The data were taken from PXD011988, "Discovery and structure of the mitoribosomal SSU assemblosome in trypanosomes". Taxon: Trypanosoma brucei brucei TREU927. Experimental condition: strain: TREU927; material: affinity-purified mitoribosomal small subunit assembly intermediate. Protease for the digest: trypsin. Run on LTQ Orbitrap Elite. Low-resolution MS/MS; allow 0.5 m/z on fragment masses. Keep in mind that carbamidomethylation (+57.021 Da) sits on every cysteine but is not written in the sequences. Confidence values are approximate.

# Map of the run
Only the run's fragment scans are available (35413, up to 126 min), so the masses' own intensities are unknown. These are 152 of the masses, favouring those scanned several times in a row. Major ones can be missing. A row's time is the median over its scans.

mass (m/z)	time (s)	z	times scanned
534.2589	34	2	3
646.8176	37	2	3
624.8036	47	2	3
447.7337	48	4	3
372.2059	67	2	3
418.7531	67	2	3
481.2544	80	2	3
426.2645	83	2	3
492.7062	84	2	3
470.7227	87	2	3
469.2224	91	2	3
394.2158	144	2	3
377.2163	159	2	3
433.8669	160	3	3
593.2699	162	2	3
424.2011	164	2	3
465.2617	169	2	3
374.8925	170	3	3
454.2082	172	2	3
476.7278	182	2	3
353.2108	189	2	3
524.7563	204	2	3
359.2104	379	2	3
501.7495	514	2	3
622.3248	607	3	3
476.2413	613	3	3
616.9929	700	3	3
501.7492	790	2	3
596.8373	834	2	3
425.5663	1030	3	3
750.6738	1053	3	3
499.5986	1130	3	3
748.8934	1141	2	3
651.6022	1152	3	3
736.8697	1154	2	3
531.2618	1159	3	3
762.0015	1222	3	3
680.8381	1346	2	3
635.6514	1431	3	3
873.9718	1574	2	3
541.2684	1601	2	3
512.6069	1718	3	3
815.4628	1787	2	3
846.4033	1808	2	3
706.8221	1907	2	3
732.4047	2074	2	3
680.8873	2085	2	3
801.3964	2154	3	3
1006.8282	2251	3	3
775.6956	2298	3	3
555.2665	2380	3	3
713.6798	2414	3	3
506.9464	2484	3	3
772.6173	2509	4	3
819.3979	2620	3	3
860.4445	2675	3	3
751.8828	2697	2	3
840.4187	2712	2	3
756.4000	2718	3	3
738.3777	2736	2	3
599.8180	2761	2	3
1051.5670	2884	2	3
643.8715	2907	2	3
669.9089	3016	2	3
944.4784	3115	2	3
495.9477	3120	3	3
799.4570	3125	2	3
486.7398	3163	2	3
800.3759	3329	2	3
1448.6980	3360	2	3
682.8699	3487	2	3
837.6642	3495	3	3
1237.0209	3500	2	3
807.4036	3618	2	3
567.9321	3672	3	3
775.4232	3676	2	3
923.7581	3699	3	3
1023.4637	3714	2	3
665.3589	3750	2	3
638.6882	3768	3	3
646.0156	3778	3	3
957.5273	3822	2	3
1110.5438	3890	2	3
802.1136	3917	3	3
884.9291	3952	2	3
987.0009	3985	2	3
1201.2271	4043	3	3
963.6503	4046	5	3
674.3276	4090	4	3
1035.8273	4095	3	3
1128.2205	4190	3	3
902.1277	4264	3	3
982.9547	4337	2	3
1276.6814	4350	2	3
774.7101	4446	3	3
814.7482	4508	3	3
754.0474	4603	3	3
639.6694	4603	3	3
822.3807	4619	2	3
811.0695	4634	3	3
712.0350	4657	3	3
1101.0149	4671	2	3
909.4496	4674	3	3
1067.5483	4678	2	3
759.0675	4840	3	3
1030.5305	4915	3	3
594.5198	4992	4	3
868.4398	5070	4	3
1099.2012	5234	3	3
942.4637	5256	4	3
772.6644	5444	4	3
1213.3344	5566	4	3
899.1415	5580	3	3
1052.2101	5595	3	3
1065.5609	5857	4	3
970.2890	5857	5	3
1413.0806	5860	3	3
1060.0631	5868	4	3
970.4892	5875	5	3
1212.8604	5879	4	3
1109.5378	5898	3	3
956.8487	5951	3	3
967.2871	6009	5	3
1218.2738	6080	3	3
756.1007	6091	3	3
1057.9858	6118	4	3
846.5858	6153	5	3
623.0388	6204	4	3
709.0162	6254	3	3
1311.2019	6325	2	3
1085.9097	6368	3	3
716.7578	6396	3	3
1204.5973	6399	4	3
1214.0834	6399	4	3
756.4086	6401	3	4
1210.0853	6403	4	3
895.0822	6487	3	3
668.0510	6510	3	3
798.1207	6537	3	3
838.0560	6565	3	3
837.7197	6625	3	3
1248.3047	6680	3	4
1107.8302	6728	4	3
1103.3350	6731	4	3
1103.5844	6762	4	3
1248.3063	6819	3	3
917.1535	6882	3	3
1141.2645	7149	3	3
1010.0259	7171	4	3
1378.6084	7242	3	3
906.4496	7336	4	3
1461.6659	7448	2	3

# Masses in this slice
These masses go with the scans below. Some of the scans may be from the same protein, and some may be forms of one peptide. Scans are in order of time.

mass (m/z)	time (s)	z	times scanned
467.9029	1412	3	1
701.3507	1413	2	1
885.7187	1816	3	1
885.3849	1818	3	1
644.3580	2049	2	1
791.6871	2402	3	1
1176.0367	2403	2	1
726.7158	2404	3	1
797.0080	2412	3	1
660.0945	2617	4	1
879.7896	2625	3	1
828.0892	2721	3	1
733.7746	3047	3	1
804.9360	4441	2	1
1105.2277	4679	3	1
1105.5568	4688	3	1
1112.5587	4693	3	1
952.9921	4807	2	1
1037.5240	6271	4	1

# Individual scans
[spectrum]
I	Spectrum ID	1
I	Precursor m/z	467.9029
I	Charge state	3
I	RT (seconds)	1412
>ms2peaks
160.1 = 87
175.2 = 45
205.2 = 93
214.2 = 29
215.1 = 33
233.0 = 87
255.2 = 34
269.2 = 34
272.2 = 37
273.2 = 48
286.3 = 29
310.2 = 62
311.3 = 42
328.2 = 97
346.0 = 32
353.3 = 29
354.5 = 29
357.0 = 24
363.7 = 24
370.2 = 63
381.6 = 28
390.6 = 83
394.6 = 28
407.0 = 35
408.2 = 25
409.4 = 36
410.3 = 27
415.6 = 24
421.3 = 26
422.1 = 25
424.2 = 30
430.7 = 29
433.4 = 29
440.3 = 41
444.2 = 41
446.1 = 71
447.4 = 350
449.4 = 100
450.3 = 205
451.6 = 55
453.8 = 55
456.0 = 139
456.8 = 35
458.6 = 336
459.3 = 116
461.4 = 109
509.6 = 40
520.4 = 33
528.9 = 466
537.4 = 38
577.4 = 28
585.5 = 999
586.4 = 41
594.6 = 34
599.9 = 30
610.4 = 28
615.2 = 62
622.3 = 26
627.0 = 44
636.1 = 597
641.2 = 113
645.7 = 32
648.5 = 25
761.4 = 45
Assignment: MTLYLNEAGPHR - very strong
Fragment ions: y1 at 175.2, a2 or y3(2+) at 205.2, b2 at 233.0, b3-H2O at 328.2, y7(2+) or y10(3+) at 390.6, y8(2+) at 447.4, y9(2+) at 528.9, y5 at 537.4, y10(2+) at 585.5, b5 at 622.3, y11(2+) at 636.1

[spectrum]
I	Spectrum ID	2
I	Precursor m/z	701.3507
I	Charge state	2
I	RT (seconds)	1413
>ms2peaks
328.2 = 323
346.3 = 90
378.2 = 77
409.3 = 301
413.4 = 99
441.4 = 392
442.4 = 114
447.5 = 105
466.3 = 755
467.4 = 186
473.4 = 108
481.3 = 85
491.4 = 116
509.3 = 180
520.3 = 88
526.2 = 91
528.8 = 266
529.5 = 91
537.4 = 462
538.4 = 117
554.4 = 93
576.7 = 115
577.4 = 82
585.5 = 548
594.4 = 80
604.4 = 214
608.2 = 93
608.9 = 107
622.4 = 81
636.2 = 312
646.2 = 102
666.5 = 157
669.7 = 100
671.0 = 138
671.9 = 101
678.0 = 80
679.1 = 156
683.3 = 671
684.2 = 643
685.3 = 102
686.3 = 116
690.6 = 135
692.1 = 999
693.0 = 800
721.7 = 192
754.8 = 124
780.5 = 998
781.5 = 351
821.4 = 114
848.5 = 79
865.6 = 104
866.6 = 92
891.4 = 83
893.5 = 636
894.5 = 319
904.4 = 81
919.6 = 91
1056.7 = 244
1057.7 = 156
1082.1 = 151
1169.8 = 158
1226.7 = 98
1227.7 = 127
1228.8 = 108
Same neutral mass as scan 1, at another charge and at about the same time. Recurring here: scan 1's b5, y5, y8(2+), y10(2+) and y11(2+).
Assignment: MTLYLNEAGPHR - very strong
Fragment ions: b3-H2O at 328.2, b3 at 346.3, y3 at 409.3, y8(2+) at 447.5, y4 at 466.3, y4 13C at 467.4, a4 at 481.3, b4-H2O at 491.4, b4 at 509.3, y5 at 537.4, y5 13C at 538.4, y10(2+) at 585.5, a5 at 594.4, b5-H2O at 604.4, b5 at 622.4, y11(2+) at 636.2, y6 at 666.5, parent-H2O(2+) at 692.1, y7 at 780.5, y7 13C at 781.5, b7-NH3 at 848.5, b7 at 865.6, y8 at 893.5, y8 13C at 894.5, b8-NH3 at 919.6, y9 at 1056.7, y9 13C at 1057.7, y10 at 1169.8, b11 at 1227.7, b11 13C at 1228.8

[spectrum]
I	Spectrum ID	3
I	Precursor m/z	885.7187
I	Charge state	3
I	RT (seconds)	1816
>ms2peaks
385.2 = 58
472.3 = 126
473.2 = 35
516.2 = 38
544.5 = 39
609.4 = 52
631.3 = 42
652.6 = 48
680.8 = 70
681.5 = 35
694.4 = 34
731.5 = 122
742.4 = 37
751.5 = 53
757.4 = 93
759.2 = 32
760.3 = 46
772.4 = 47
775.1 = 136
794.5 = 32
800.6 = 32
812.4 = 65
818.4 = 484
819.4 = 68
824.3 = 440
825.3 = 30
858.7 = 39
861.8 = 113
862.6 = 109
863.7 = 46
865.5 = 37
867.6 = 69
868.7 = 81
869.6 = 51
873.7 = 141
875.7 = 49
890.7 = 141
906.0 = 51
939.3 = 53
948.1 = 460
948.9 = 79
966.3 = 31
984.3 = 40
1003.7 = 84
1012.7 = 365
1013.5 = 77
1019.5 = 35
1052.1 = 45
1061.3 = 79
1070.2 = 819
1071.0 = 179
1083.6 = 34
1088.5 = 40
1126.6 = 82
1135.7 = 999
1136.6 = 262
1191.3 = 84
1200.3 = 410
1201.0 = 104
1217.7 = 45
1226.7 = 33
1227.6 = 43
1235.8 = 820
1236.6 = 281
Assignment: ALAEMDEDGSSSTGGGTGCVYHPLSR with an M+1 precursor - very strong
Fragment ions: b4 at 385.2, y4 at 472.3, y4 13C at 473.2, y5 at 609.4, b6 at 631.3, y13(2+) at 680.8, y14(2+) at 731.5, b7-H2O at 742.4, y22(3+) at 757.4, b7 at 760.3, y6 at 772.4, y15(2+) or b17-H2O(2+) at 775.1, b18(2+) at 812.4, y16(2+) at 818.4, y24(3+) at 824.3, y17(2+) or y25(3+) at 861.8, y18(2+) at 890.7, y19(2+) at 948.1, y20-H2O(2+) at 1003.7, y20(2+) at 1012.7, b10 at 1019.5, y21(2+) at 1070.2, y22-H2O(2+) at 1126.6, y22(2+) at 1135.7, y23-H2O(2+) or y23-NH3(2+) at 1191.3, y23(2+) at 1200.3, y24(2+) at 1235.8

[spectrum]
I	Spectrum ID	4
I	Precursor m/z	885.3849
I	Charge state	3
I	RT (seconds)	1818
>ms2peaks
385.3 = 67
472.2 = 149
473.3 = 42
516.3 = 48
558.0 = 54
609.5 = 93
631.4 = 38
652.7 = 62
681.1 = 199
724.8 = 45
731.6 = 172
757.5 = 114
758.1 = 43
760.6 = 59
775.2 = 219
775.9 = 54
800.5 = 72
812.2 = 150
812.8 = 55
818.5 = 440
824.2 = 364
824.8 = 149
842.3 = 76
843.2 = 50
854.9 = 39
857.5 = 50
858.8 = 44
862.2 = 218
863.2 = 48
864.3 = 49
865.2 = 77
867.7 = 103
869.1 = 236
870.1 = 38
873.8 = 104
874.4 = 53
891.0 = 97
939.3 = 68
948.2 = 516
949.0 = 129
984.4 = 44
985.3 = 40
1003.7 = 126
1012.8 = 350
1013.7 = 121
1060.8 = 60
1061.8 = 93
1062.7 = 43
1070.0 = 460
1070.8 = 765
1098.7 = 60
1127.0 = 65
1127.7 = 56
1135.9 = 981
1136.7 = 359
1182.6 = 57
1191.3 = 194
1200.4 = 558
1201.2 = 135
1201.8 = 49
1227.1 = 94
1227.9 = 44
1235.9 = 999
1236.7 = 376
Assignment: ALAEMDEDGSSSTGGGTGCVYHPLSR - very strong
Fragment ions: b4 at 385.3, y4 at 472.2, y4 13C at 473.3, y5 at 609.5, b6 at 631.4, y13(2+) at 681.1, y14(2+) at 731.6, y22(3+) at 757.5, y15(2+) or b17-H2O(2+) at 775.2, b18(2+) at 812.2, y16(2+) at 818.5, y24(3+) at 824.2, y17(2+) at 862.2, y19(2+) at 948.2, y20-H2O(2+) at 1003.7, y20(2+) at 1012.8, y21(2+) at 1070.0, y22(2+) at 1135.9, y23-H2O(2+) or y23-NH3(2+) at 1191.3, y23(2+) at 1200.4, y24(2+) at 1235.9

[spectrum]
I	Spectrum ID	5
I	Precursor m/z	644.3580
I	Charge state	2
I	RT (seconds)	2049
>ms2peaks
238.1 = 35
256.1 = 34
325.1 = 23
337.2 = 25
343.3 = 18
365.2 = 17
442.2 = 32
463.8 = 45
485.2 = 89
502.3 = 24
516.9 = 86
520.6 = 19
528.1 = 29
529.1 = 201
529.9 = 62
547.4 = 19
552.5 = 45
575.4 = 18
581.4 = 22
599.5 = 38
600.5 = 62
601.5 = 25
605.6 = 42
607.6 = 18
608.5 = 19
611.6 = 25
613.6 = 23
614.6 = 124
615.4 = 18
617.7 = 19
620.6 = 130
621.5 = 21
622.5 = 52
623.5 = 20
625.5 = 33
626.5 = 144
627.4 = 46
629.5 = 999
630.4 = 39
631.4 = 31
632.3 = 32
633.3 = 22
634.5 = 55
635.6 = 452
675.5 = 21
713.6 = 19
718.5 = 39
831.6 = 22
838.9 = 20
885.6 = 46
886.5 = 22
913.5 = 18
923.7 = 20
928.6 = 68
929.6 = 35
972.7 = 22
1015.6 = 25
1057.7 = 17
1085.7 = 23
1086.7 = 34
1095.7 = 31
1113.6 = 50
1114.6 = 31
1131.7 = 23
Assignment: RSGTMQKRPAR - weak
Fragment ions: y3-H2O at 325.1, y3 at 343.3, y8-H2O(2+) at 485.2, parent-H2O(2+) at 635.6, b8-NH3 at 928.6, b8-NH3 13C at 929.6, b10-H2O at 1095.7, y10 at 1131.7

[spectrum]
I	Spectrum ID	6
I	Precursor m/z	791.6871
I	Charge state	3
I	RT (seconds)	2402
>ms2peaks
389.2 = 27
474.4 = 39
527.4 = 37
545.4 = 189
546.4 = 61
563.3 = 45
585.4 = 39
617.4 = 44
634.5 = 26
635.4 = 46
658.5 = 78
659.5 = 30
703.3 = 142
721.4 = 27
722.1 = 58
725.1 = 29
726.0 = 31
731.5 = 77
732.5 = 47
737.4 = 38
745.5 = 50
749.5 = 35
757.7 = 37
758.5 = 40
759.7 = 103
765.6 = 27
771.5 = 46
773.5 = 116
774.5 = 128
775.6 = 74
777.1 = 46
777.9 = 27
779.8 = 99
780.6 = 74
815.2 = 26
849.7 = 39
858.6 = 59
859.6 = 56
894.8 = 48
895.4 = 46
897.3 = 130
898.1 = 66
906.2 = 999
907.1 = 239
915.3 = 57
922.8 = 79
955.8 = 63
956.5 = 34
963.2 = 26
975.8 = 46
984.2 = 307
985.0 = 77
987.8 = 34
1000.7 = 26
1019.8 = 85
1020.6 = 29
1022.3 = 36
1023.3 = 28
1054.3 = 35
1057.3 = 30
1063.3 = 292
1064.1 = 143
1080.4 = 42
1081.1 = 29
Assignment: FTSAGVPNDEEDDDNSIATVVR with a sodium ion in place of a proton (+21.982 Da) (unlocalised) - strong
Fragment ions: y4 at 474.4, y5-H2O at 527.4, y5 at 545.4, y5 13C at 546.4, b6 at 563.3, y6 at 658.5, y6 13C at 659.5, y7 at 745.5, b8 at 774.5, b8 13C at 775.6, y16-H2O(2+) or y16-NH3(2+) at 897.3, y16(2+) at 906.2, y18(2+) at 984.2, y19(2+) at 1019.8, y20(2+) at 1063.3

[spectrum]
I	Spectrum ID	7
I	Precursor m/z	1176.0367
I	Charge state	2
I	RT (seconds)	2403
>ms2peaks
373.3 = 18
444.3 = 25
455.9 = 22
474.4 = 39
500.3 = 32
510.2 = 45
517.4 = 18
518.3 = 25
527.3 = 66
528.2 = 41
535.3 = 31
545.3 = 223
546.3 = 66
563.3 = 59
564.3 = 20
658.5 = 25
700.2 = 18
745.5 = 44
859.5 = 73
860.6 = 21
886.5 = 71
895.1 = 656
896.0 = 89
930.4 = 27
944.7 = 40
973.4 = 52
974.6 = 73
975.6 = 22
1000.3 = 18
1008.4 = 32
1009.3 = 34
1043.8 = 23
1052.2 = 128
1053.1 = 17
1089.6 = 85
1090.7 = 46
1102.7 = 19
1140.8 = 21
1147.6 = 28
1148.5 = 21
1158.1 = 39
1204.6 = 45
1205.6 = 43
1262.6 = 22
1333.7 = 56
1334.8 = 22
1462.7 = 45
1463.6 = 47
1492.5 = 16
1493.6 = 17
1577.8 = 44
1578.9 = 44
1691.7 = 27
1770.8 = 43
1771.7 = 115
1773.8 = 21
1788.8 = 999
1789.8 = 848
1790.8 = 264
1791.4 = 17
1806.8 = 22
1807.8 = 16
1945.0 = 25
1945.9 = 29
Compared with scan 6, this peptide measures about 21.98 Da lighter. Shared peaks include that scan's b6, y4, y6 and y7. Moved by the same mass, divided by the ion's charge: scan 6's y16(2+) to 895.1, y19(2+) to 1008.4, y20(2+) to 1052.2.
Assignment: FTSAGVPNDEEDDDNSIATVVR - very strong
Fragment ions: y3 at 373.3, y4 at 474.4, y5-H2O at 527.3, a6 at 535.3, b6-H2O or y5 at 545.3, b6 at 563.3, b6 13C at 564.3, y6 at 658.5, y7 at 745.5, y8 at 859.5, y8 13C at 860.6, y16(2+) at 895.1, y17(2+) at 944.7, y9 at 974.6, y9 13C at 975.6, y19(2+) at 1008.4, y20(2+) at 1052.2, y10 at 1089.6, y10 13C at 1090.7, b11 at 1147.6, b11 13C at 1148.5, y11 at 1204.6, y11 13C at 1205.6, b12 at 1262.6, y12 at 1333.7, y12 13C at 1334.8, y13 at 1462.7, y13 13C at 1463.6, b14 at 1492.5, b14 13C at 1493.6, y14 at 1577.8, y14 13C at 1578.9, y15 at 1691.7, y16-H2O at 1770.8, y16-NH3 at 1771.7, y16 at 1788.8, y16 13C at 1789.8, b17 at 1806.8, b17 13C at 1807.8, y18 at 1945.0, y18 13C at 1945.9

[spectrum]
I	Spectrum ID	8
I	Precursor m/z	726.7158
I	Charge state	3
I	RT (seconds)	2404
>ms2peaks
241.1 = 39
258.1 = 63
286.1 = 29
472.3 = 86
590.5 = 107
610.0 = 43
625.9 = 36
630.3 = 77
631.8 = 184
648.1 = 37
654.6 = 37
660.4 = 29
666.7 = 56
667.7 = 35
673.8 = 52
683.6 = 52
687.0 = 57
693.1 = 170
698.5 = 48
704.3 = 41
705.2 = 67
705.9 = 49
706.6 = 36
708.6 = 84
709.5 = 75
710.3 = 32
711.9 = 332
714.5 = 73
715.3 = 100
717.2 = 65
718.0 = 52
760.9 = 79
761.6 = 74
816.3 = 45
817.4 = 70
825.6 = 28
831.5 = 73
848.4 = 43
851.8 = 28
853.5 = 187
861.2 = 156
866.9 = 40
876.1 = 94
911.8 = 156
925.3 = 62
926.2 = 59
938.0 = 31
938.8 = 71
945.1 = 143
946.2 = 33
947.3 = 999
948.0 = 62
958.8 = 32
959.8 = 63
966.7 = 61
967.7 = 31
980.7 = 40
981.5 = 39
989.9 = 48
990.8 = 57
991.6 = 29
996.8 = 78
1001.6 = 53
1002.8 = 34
Assignment: WVATSLLLDHQVPEEERR - very strong
Fragment ions: a2 at 258.1, b2 at 286.1, y9(2+) at 590.5, y16(3+) at 631.8, y11(2+) at 704.3, y12(2+) at 760.9, y13(2+) at 817.4, y14(2+) at 861.2, y15(2+) at 911.8, y16(2+) at 947.3

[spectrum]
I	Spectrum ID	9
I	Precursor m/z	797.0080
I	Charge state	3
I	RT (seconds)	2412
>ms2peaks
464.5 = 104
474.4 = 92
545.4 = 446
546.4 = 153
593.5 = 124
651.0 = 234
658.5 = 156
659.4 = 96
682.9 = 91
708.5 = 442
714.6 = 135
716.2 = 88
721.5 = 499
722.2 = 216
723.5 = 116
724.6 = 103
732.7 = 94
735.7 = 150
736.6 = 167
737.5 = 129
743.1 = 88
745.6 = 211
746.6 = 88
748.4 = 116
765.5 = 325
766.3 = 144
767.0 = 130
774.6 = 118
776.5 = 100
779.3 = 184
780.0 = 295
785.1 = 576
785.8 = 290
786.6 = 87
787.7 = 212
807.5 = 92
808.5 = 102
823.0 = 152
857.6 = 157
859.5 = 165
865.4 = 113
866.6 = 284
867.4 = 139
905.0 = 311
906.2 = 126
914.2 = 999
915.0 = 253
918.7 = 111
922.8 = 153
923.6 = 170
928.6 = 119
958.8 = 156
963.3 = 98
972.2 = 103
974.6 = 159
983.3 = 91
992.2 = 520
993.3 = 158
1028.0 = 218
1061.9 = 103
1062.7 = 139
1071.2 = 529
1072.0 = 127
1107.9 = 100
Against scan 7, the neutral mass is about 37.94 Da heavier. Shared peaks include that scan's y4, y6, y7, y8 and y9. Moved by the same mass, divided by the ion's charge: scan 7's y16(2+) to 914.2, y20(2+) to 1071.2.
Assignment: FTSAGVPNDEEDDDNSIATVVR with a calcium ion in place of two protons (+37.947 Da) (unlocalised) - strong
Fragment ions: y4 at 474.4, y5 at 545.4, y5 13C at 546.4, b11(2+) at 593.5, b12(2+) at 651.0, y6 at 658.5, b13(2+) at 708.5, y7 at 745.6, y7 13C at 746.6, b14(2+) at 765.5, b8 at 774.6, y14(2+) at 808.5, b15(2+) at 823.0, y8 at 859.5, y15(2+) at 865.4, b16(2+) at 866.6, y16(2+) at 914.2, b17(2+) at 922.8, y9 at 974.6, y18(2+) at 992.2, y20(2+) at 1071.2, b21(2+) at 1107.9

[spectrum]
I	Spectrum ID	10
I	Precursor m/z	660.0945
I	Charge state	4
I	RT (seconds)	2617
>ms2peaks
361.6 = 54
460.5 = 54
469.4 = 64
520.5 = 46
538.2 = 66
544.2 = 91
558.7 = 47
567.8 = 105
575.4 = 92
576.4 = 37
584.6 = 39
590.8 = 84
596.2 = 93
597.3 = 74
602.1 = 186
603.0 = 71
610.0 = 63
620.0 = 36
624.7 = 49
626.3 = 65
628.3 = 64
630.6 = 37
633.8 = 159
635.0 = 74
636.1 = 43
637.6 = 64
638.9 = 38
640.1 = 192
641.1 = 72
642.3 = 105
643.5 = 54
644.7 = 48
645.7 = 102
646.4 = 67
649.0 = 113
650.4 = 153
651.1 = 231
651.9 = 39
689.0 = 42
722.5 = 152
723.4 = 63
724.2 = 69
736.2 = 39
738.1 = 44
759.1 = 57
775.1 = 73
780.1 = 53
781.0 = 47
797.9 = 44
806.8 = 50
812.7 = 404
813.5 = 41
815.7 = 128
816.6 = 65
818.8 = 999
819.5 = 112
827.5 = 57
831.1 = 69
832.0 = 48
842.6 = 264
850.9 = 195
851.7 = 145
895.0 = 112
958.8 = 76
Assignment: LALEIHPDRNPSQSAASQFDVLTK - very strong
Fragment ions: y4 at 460.5, b15(3+) at 544.2, b16(3+) at 567.8, y5 at 575.4, y5 13C at 576.4, y6 at 722.5, y6 13C at 723.4, y22-H2O(3+) at 812.7, b15(2+) at 815.7, y22(3+) at 818.8, b16(2+) at 850.9

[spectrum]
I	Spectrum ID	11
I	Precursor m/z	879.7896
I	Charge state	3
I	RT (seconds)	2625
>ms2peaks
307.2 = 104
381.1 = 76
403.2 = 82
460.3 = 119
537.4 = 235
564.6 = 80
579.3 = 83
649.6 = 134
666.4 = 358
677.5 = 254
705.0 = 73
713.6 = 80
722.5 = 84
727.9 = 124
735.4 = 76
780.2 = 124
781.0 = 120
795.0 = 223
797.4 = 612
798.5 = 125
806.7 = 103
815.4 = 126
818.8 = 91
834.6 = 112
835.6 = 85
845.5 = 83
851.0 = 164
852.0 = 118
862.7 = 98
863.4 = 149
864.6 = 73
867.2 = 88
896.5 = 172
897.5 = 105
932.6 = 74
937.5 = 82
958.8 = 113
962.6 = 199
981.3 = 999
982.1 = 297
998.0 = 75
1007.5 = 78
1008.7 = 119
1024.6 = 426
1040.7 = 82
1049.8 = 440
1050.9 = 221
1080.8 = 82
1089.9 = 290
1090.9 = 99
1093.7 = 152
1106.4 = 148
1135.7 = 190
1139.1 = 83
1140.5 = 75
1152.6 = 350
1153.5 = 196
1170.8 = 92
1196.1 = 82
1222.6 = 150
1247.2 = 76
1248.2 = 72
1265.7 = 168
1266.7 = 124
The same neutral mass as scan 10, at another charge and at about the same time. Recurring here: scan 10's b15(2+), b16(2+), y4 and y6.
Assignment: LALEIHPDRNPSQSAASQFDVLTK - very strong
Fragment ions: y4 at 460.3, b6 at 677.5, y6 at 722.5, b14(2+) at 780.2, b15(2+) at 815.4, b16(2+) at 851.0, y17(2+) at 932.6, y8 at 937.5, b18(2+) at 958.8, y18(2+) at 981.3, y9 at 1008.7, y19(2+) at 1049.8, b20-H2O(2+) at 1080.8, b20(2+) at 1089.9, y20(2+) at 1106.4, b21(2+) at 1139.1, y21(2+) at 1170.8, b22(2+) at 1196.1

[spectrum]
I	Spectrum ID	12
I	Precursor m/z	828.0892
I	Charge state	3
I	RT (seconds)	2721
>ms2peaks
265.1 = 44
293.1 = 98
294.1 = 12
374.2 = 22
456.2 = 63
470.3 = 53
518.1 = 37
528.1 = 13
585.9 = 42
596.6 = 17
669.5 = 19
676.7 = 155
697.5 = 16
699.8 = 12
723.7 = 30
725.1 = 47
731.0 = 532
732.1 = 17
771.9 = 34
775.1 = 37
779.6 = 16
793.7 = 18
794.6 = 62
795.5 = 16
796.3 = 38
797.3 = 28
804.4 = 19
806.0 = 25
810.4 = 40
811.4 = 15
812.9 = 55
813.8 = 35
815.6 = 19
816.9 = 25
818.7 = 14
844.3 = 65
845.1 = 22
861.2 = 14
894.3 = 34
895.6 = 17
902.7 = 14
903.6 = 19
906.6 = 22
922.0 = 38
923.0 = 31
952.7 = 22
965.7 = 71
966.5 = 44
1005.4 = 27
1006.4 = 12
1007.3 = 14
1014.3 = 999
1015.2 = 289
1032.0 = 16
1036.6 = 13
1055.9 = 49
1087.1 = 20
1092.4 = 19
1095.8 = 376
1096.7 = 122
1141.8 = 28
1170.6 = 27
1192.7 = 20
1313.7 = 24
Assignment: YEYPSGVVGNSHPLLSLQAPPEK - very strong
Fragment ions: a2 at 265.1, b2 at 293.1, b3 at 456.2, y4 at 470.3, y20(3+) at 676.7, y21(3+) at 731.0, y15(2+) at 794.6, b7 at 796.3, y16(2+) at 844.3, y18(2+) at 922.0, y20(2+) at 1014.3, b20(2+) at 1055.9, y10 or y21(2+) at 1095.8, y11 at 1192.7

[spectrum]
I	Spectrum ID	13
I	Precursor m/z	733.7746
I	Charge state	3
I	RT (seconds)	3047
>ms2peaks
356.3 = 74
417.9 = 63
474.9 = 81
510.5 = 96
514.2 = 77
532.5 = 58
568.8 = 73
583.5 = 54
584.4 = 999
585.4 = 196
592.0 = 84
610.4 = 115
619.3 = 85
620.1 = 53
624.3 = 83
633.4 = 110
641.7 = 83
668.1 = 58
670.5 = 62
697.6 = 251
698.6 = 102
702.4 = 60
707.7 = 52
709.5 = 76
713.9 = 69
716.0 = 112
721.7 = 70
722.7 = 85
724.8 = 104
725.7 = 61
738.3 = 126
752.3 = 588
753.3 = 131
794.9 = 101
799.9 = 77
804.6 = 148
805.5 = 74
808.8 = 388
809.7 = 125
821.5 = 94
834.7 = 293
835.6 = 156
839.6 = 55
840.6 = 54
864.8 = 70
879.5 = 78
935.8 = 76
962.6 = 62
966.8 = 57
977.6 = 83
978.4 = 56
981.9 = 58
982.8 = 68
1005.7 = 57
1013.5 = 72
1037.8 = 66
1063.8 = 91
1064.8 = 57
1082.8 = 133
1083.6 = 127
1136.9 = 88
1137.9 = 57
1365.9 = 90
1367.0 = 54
Assignment: RLILQQLTAVTQHIPLQAR - very strong
Fragment ions: y3-H2O at 356.3, y7(2+) at 417.9, b9-H2O(2+) at 510.5, y9(2+) at 532.5, y5 at 584.4, y5 13C at 585.4, b11-H2O(2+) at 610.4, b11(2+) at 619.3, y12(2+) at 668.1, y6 at 697.6, y6 13C at 698.6, y13(2+) at 724.8, b13(2+) at 752.3, b14(2+) at 808.8, y7 at 834.7, y7 13C at 835.6, y8 at 962.6, b8 at 966.8, b17(2+) at 977.6, b9 at 1037.8, y9 at 1063.8, y9 13C at 1064.8, b10 at 1136.9, b10 13C at 1137.9, b12 at 1365.9, b12 13C at 1367.0

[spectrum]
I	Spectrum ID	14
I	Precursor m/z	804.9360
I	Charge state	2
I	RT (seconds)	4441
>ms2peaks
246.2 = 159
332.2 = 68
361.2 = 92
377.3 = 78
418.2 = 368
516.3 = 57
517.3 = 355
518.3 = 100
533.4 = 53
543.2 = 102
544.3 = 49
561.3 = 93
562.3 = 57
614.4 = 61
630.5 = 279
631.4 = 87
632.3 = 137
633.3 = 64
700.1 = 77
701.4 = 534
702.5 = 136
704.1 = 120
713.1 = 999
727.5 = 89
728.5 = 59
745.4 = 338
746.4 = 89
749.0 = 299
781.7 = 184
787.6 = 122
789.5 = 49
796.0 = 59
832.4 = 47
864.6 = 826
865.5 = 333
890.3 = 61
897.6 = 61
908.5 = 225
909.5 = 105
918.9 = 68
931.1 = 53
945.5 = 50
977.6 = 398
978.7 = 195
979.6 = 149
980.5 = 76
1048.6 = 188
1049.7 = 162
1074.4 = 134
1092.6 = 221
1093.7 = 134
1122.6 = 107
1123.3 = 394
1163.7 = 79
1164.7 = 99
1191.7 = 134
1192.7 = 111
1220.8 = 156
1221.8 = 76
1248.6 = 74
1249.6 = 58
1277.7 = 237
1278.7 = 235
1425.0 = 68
Assignment: ALFGGDALYAIVGDVK - very strong
Fragment ions: y2 at 246.2, b3 at 332.2, y3 at 361.2, y4 at 418.2, y5 at 517.3, y5 13C at 518.3, a6 at 533.4, b6-H2O at 543.2, b6 at 561.3, b7-H2O at 614.4, y6 at 630.5, y6 13C at 631.4, b7 at 632.3, b7 13C at 633.3, y7 at 701.4, y7 13C at 702.5, y14-H2O(2+) at 704.1, y14(2+) at 713.1, b8 at 745.4, b8 13C at 746.4, parent-H2O(2+) at 796.0, y8 at 864.6, y8 13C at 865.5, b9-H2O at 890.3, b9 at 908.5, b9 13C at 909.5, y9 at 977.6, y9 13C at 978.7, y10 at 1048.6, b11 at 1092.6, b11 13C at 1093.7, b12 at 1191.7, b12 13C at 1192.7, y12 at 1220.8, y12 13C at 1221.8, b13 at 1248.6, b13 13C at 1249.6, y13 at 1277.7, y13 13C at 1278.7

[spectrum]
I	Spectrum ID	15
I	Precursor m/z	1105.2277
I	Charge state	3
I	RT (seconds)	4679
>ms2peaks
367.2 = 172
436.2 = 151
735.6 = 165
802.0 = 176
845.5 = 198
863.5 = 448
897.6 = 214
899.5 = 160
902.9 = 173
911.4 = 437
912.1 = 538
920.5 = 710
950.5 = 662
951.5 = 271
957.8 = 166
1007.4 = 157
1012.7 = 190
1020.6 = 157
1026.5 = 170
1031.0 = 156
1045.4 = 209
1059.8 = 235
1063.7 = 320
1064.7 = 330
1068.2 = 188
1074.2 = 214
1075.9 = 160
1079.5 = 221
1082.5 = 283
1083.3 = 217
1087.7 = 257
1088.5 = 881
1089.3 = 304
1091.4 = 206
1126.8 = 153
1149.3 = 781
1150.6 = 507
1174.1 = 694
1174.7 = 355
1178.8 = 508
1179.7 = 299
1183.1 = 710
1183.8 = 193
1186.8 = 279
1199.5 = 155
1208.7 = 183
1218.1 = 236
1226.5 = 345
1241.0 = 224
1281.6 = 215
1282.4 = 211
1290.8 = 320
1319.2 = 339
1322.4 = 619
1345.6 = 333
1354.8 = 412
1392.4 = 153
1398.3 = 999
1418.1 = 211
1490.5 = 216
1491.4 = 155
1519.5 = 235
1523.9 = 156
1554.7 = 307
Assignment: SVLPKPIPASSTPFDGVVEELSLSGQAGGGTGAGM - strong
Fragment ions: y5 at 436.2, b7 at 735.6, y11-H2O at 845.5, y11 at 863.5, y12 at 950.5, y12 13C at 951.5, b20(2+) at 1026.5, b11-H2O or y23-H2O(2+) at 1059.8, y13 at 1063.7, b21(2+) at 1082.5, y14 at 1150.6, b12 at 1178.8, b12 13C at 1179.7, b23(2+) at 1183.1, b24(2+) at 1226.5, b31(2+) at 1490.5, b33(2+) at 1554.7

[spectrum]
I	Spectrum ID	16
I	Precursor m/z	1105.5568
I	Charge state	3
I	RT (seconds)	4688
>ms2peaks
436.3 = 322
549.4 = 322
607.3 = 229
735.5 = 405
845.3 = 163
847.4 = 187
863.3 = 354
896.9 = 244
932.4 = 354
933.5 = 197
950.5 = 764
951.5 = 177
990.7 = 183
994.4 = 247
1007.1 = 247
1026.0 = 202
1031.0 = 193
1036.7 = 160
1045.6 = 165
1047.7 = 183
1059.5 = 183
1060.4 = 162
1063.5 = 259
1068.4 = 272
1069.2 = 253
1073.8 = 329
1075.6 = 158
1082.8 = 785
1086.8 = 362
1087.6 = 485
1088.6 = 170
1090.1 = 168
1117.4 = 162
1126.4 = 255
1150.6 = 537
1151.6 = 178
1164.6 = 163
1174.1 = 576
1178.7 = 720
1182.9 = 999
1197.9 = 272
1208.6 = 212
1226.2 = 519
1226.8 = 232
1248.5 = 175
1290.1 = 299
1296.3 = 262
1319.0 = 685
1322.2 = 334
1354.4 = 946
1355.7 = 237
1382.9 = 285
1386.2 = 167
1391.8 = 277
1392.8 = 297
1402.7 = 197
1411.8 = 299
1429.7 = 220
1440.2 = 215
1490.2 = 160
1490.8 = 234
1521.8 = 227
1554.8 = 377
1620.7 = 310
Assignment: SVLPKPIPASSTPFDGVVEELSLSGQAGGGTGAGM with an M+1 precursor - very strong
Fragment ions: y5 at 436.3, y8 at 607.3, b7 at 735.5, b17(2+) at 847.4, y11 at 863.3, b18(2+) at 896.9, y12 at 950.5, y12 13C at 951.5, b10 at 990.7, b20(2+) at 1026.0, y13-H2O at 1045.6, y13 at 1063.5, b21-H2O(2+) at 1073.8, b21(2+) at 1082.8, b22(2+) at 1126.4, y14 at 1150.6, y14 13C at 1151.6, b12 at 1178.7, b23(2+) at 1182.9, b24(2+) at 1226.2, b26(2+) at 1319.0, b27(2+) at 1354.4, b28(2+) at 1382.9, y16 at 1392.8, b30(2+) at 1440.2, b31(2+) at 1490.2, y17 at 1521.8, b33(2+) at 1554.8, y18 at 1620.7

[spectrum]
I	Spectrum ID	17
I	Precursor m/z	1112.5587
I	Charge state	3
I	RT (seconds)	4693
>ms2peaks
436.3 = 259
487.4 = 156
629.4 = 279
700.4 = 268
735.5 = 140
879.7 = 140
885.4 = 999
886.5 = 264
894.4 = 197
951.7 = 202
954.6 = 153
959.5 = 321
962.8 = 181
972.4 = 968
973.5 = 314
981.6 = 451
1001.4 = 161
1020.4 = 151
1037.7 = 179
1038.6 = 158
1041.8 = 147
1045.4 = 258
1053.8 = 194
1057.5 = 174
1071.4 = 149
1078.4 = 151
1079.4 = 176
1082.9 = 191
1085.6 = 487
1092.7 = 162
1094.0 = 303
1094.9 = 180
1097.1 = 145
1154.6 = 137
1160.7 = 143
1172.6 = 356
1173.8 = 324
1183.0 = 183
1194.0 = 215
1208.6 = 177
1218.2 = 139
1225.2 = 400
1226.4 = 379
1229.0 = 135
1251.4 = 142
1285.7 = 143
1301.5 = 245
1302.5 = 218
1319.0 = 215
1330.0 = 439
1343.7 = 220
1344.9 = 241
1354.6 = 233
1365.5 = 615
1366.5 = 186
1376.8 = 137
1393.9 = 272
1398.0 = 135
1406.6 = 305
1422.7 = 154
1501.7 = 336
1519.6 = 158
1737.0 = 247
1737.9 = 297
Assignment: no confident match

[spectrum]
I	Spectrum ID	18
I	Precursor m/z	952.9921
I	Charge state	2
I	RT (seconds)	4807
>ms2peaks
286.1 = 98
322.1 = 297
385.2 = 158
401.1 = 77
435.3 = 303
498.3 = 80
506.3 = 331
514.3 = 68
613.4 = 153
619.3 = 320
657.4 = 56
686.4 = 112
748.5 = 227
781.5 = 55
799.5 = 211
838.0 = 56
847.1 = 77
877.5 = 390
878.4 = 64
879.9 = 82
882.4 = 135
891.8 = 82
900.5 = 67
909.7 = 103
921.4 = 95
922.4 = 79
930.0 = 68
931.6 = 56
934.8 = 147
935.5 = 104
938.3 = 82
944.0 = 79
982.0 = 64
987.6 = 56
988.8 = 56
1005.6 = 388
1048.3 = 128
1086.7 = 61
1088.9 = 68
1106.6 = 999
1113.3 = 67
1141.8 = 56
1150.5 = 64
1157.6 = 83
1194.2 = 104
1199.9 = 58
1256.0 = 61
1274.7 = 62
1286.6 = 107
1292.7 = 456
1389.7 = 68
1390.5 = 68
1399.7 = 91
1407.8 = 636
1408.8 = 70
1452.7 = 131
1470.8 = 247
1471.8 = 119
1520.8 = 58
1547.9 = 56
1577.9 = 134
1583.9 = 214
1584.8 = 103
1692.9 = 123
Assignment: VIDGLDWTQEELAIFR - very strong
Fragment ions: y2 at 322.1, b4 at 385.2, y3 at 435.3, b5 at 498.3, y4 at 506.3, b6 at 613.4, y5 at 619.3, y6 at 748.5, b7-H2O at 781.5, b7 at 799.5, y14-H2O(2+) at 838.0, y14(2+) at 847.1, y7 at 877.5, y7 13C at 878.4, b8-H2O at 882.4, b8 at 900.5, parent-H2O(2+) at 944.0, y8-H2O at 987.6, y8 at 1005.6, y9 at 1106.6, b10 at 1157.6, y10-H2O at 1274.7, b11 at 1286.6, y10 at 1292.7, y11-H2O at 1389.7, b12 at 1399.7, y11 at 1407.8, y11 13C at 1408.8, b13-H2O at 1452.7, b13 at 1470.8, b13 13C at 1471.8, y12 at 1520.8, y13 at 1577.9, b14 at 1583.9, b14 13C at 1584.8, y14 at 1692.9

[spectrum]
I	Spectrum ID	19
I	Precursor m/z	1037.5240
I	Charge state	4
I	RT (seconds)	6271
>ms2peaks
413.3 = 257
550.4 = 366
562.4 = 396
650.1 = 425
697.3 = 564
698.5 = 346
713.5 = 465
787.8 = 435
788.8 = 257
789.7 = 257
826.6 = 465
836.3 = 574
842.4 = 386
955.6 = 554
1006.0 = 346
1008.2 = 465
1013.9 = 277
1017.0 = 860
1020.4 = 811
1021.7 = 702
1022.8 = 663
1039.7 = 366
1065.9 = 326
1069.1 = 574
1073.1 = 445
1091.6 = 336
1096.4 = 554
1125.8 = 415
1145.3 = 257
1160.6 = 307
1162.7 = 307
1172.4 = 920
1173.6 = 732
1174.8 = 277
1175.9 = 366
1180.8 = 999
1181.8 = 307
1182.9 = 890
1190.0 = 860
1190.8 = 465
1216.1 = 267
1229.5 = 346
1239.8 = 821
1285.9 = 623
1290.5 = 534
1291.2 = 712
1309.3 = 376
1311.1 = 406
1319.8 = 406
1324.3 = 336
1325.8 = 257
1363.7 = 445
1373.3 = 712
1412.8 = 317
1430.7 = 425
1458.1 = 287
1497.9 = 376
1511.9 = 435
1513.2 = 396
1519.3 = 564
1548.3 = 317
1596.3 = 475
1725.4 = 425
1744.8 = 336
Assignment: not identified

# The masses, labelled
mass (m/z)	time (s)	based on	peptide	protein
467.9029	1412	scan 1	MTLYLNEAGPHR	Tb07.29K4.580
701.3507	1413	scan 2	MTLYLNEAGPHR	Tb07.29K4.580
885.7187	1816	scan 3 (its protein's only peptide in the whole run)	ALAEMDEDGSSSTGGGTGCVYHPLSR with an M+1 precursor	Tb07.21H15.520 (rests on one peptide)
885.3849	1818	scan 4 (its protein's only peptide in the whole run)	ALAEMDEDGSSSTGGGTGCVYHPLSR	Tb07.21H15.520 (rests on one peptide)
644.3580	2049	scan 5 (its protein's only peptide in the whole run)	RSGTMQKRPAR (uncertain)	Uncharacterized protein (Q387E7), if the peptide is right (rests on one peptide)
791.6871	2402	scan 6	FTSAGVPNDEEDDDNSIATVVR and a sodium ion in place of a proton (+21.982 Da), position not fixed by the fragments	Tb06.4M18.770
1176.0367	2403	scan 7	FTSAGVPNDEEDDDNSIATVVR	Tb06.4M18.770
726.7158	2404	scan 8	WVATSLLLDHQVPEEERR	Tb07.29K4.580
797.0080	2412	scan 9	FTSAGVPNDEEDDDNSIATVVR, carrying a calcium ion in place of two protons (+37.947 Da) at an undetermined site	Tb06.4M18.770
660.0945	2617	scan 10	LALEIHPDRNPSQSAASQFDVLTK	Tb07.29K4.580
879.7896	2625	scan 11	LALEIHPDRNPSQSAASQFDVLTK	Tb07.29K4.580
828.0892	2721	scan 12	YEYPSGVVGNSHPLLSLQAPPEK	Tb07.29K4.580
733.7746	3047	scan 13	RLILQQLTAVTQHIPLQAR	Tb07.29K4.580
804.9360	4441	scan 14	ALFGGDALYAIVGDVK	Tb07.29K4.580
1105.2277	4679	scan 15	SVLPKPIPASSTPFDGVVEELSLSGQAGGGTGAGM	Tb06.4M18.770
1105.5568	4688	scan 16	SVLPKPIPASSTPFDGVVEELSLSGQAGGGTGAGM with an M+1 precursor	Tb06.4M18.770
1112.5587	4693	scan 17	not assigned	-
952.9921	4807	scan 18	VIDGLDWTQEELAIFR	Tb07.29K4.580
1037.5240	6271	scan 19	not assigned	-

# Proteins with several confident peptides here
- Scans 1, 2, 8, 10, 11, 12, 13, 14 and 18: 7 peptides of Chaperone protein DNAJ, putative (Tb07.29K4.580, Q57VS0). These scans cover residues 9-27, 178-200, 258-281, 316-331, 339-354, 428-439 and 482-499 of its 547 residues.
- Scans 6, 7, 9, 15 and 16: 2 peptides of Uncharacterized protein (Tb06.4M18.770, Q584S1). These scans cover residues 835-856 and 890-924 of its 924 residues.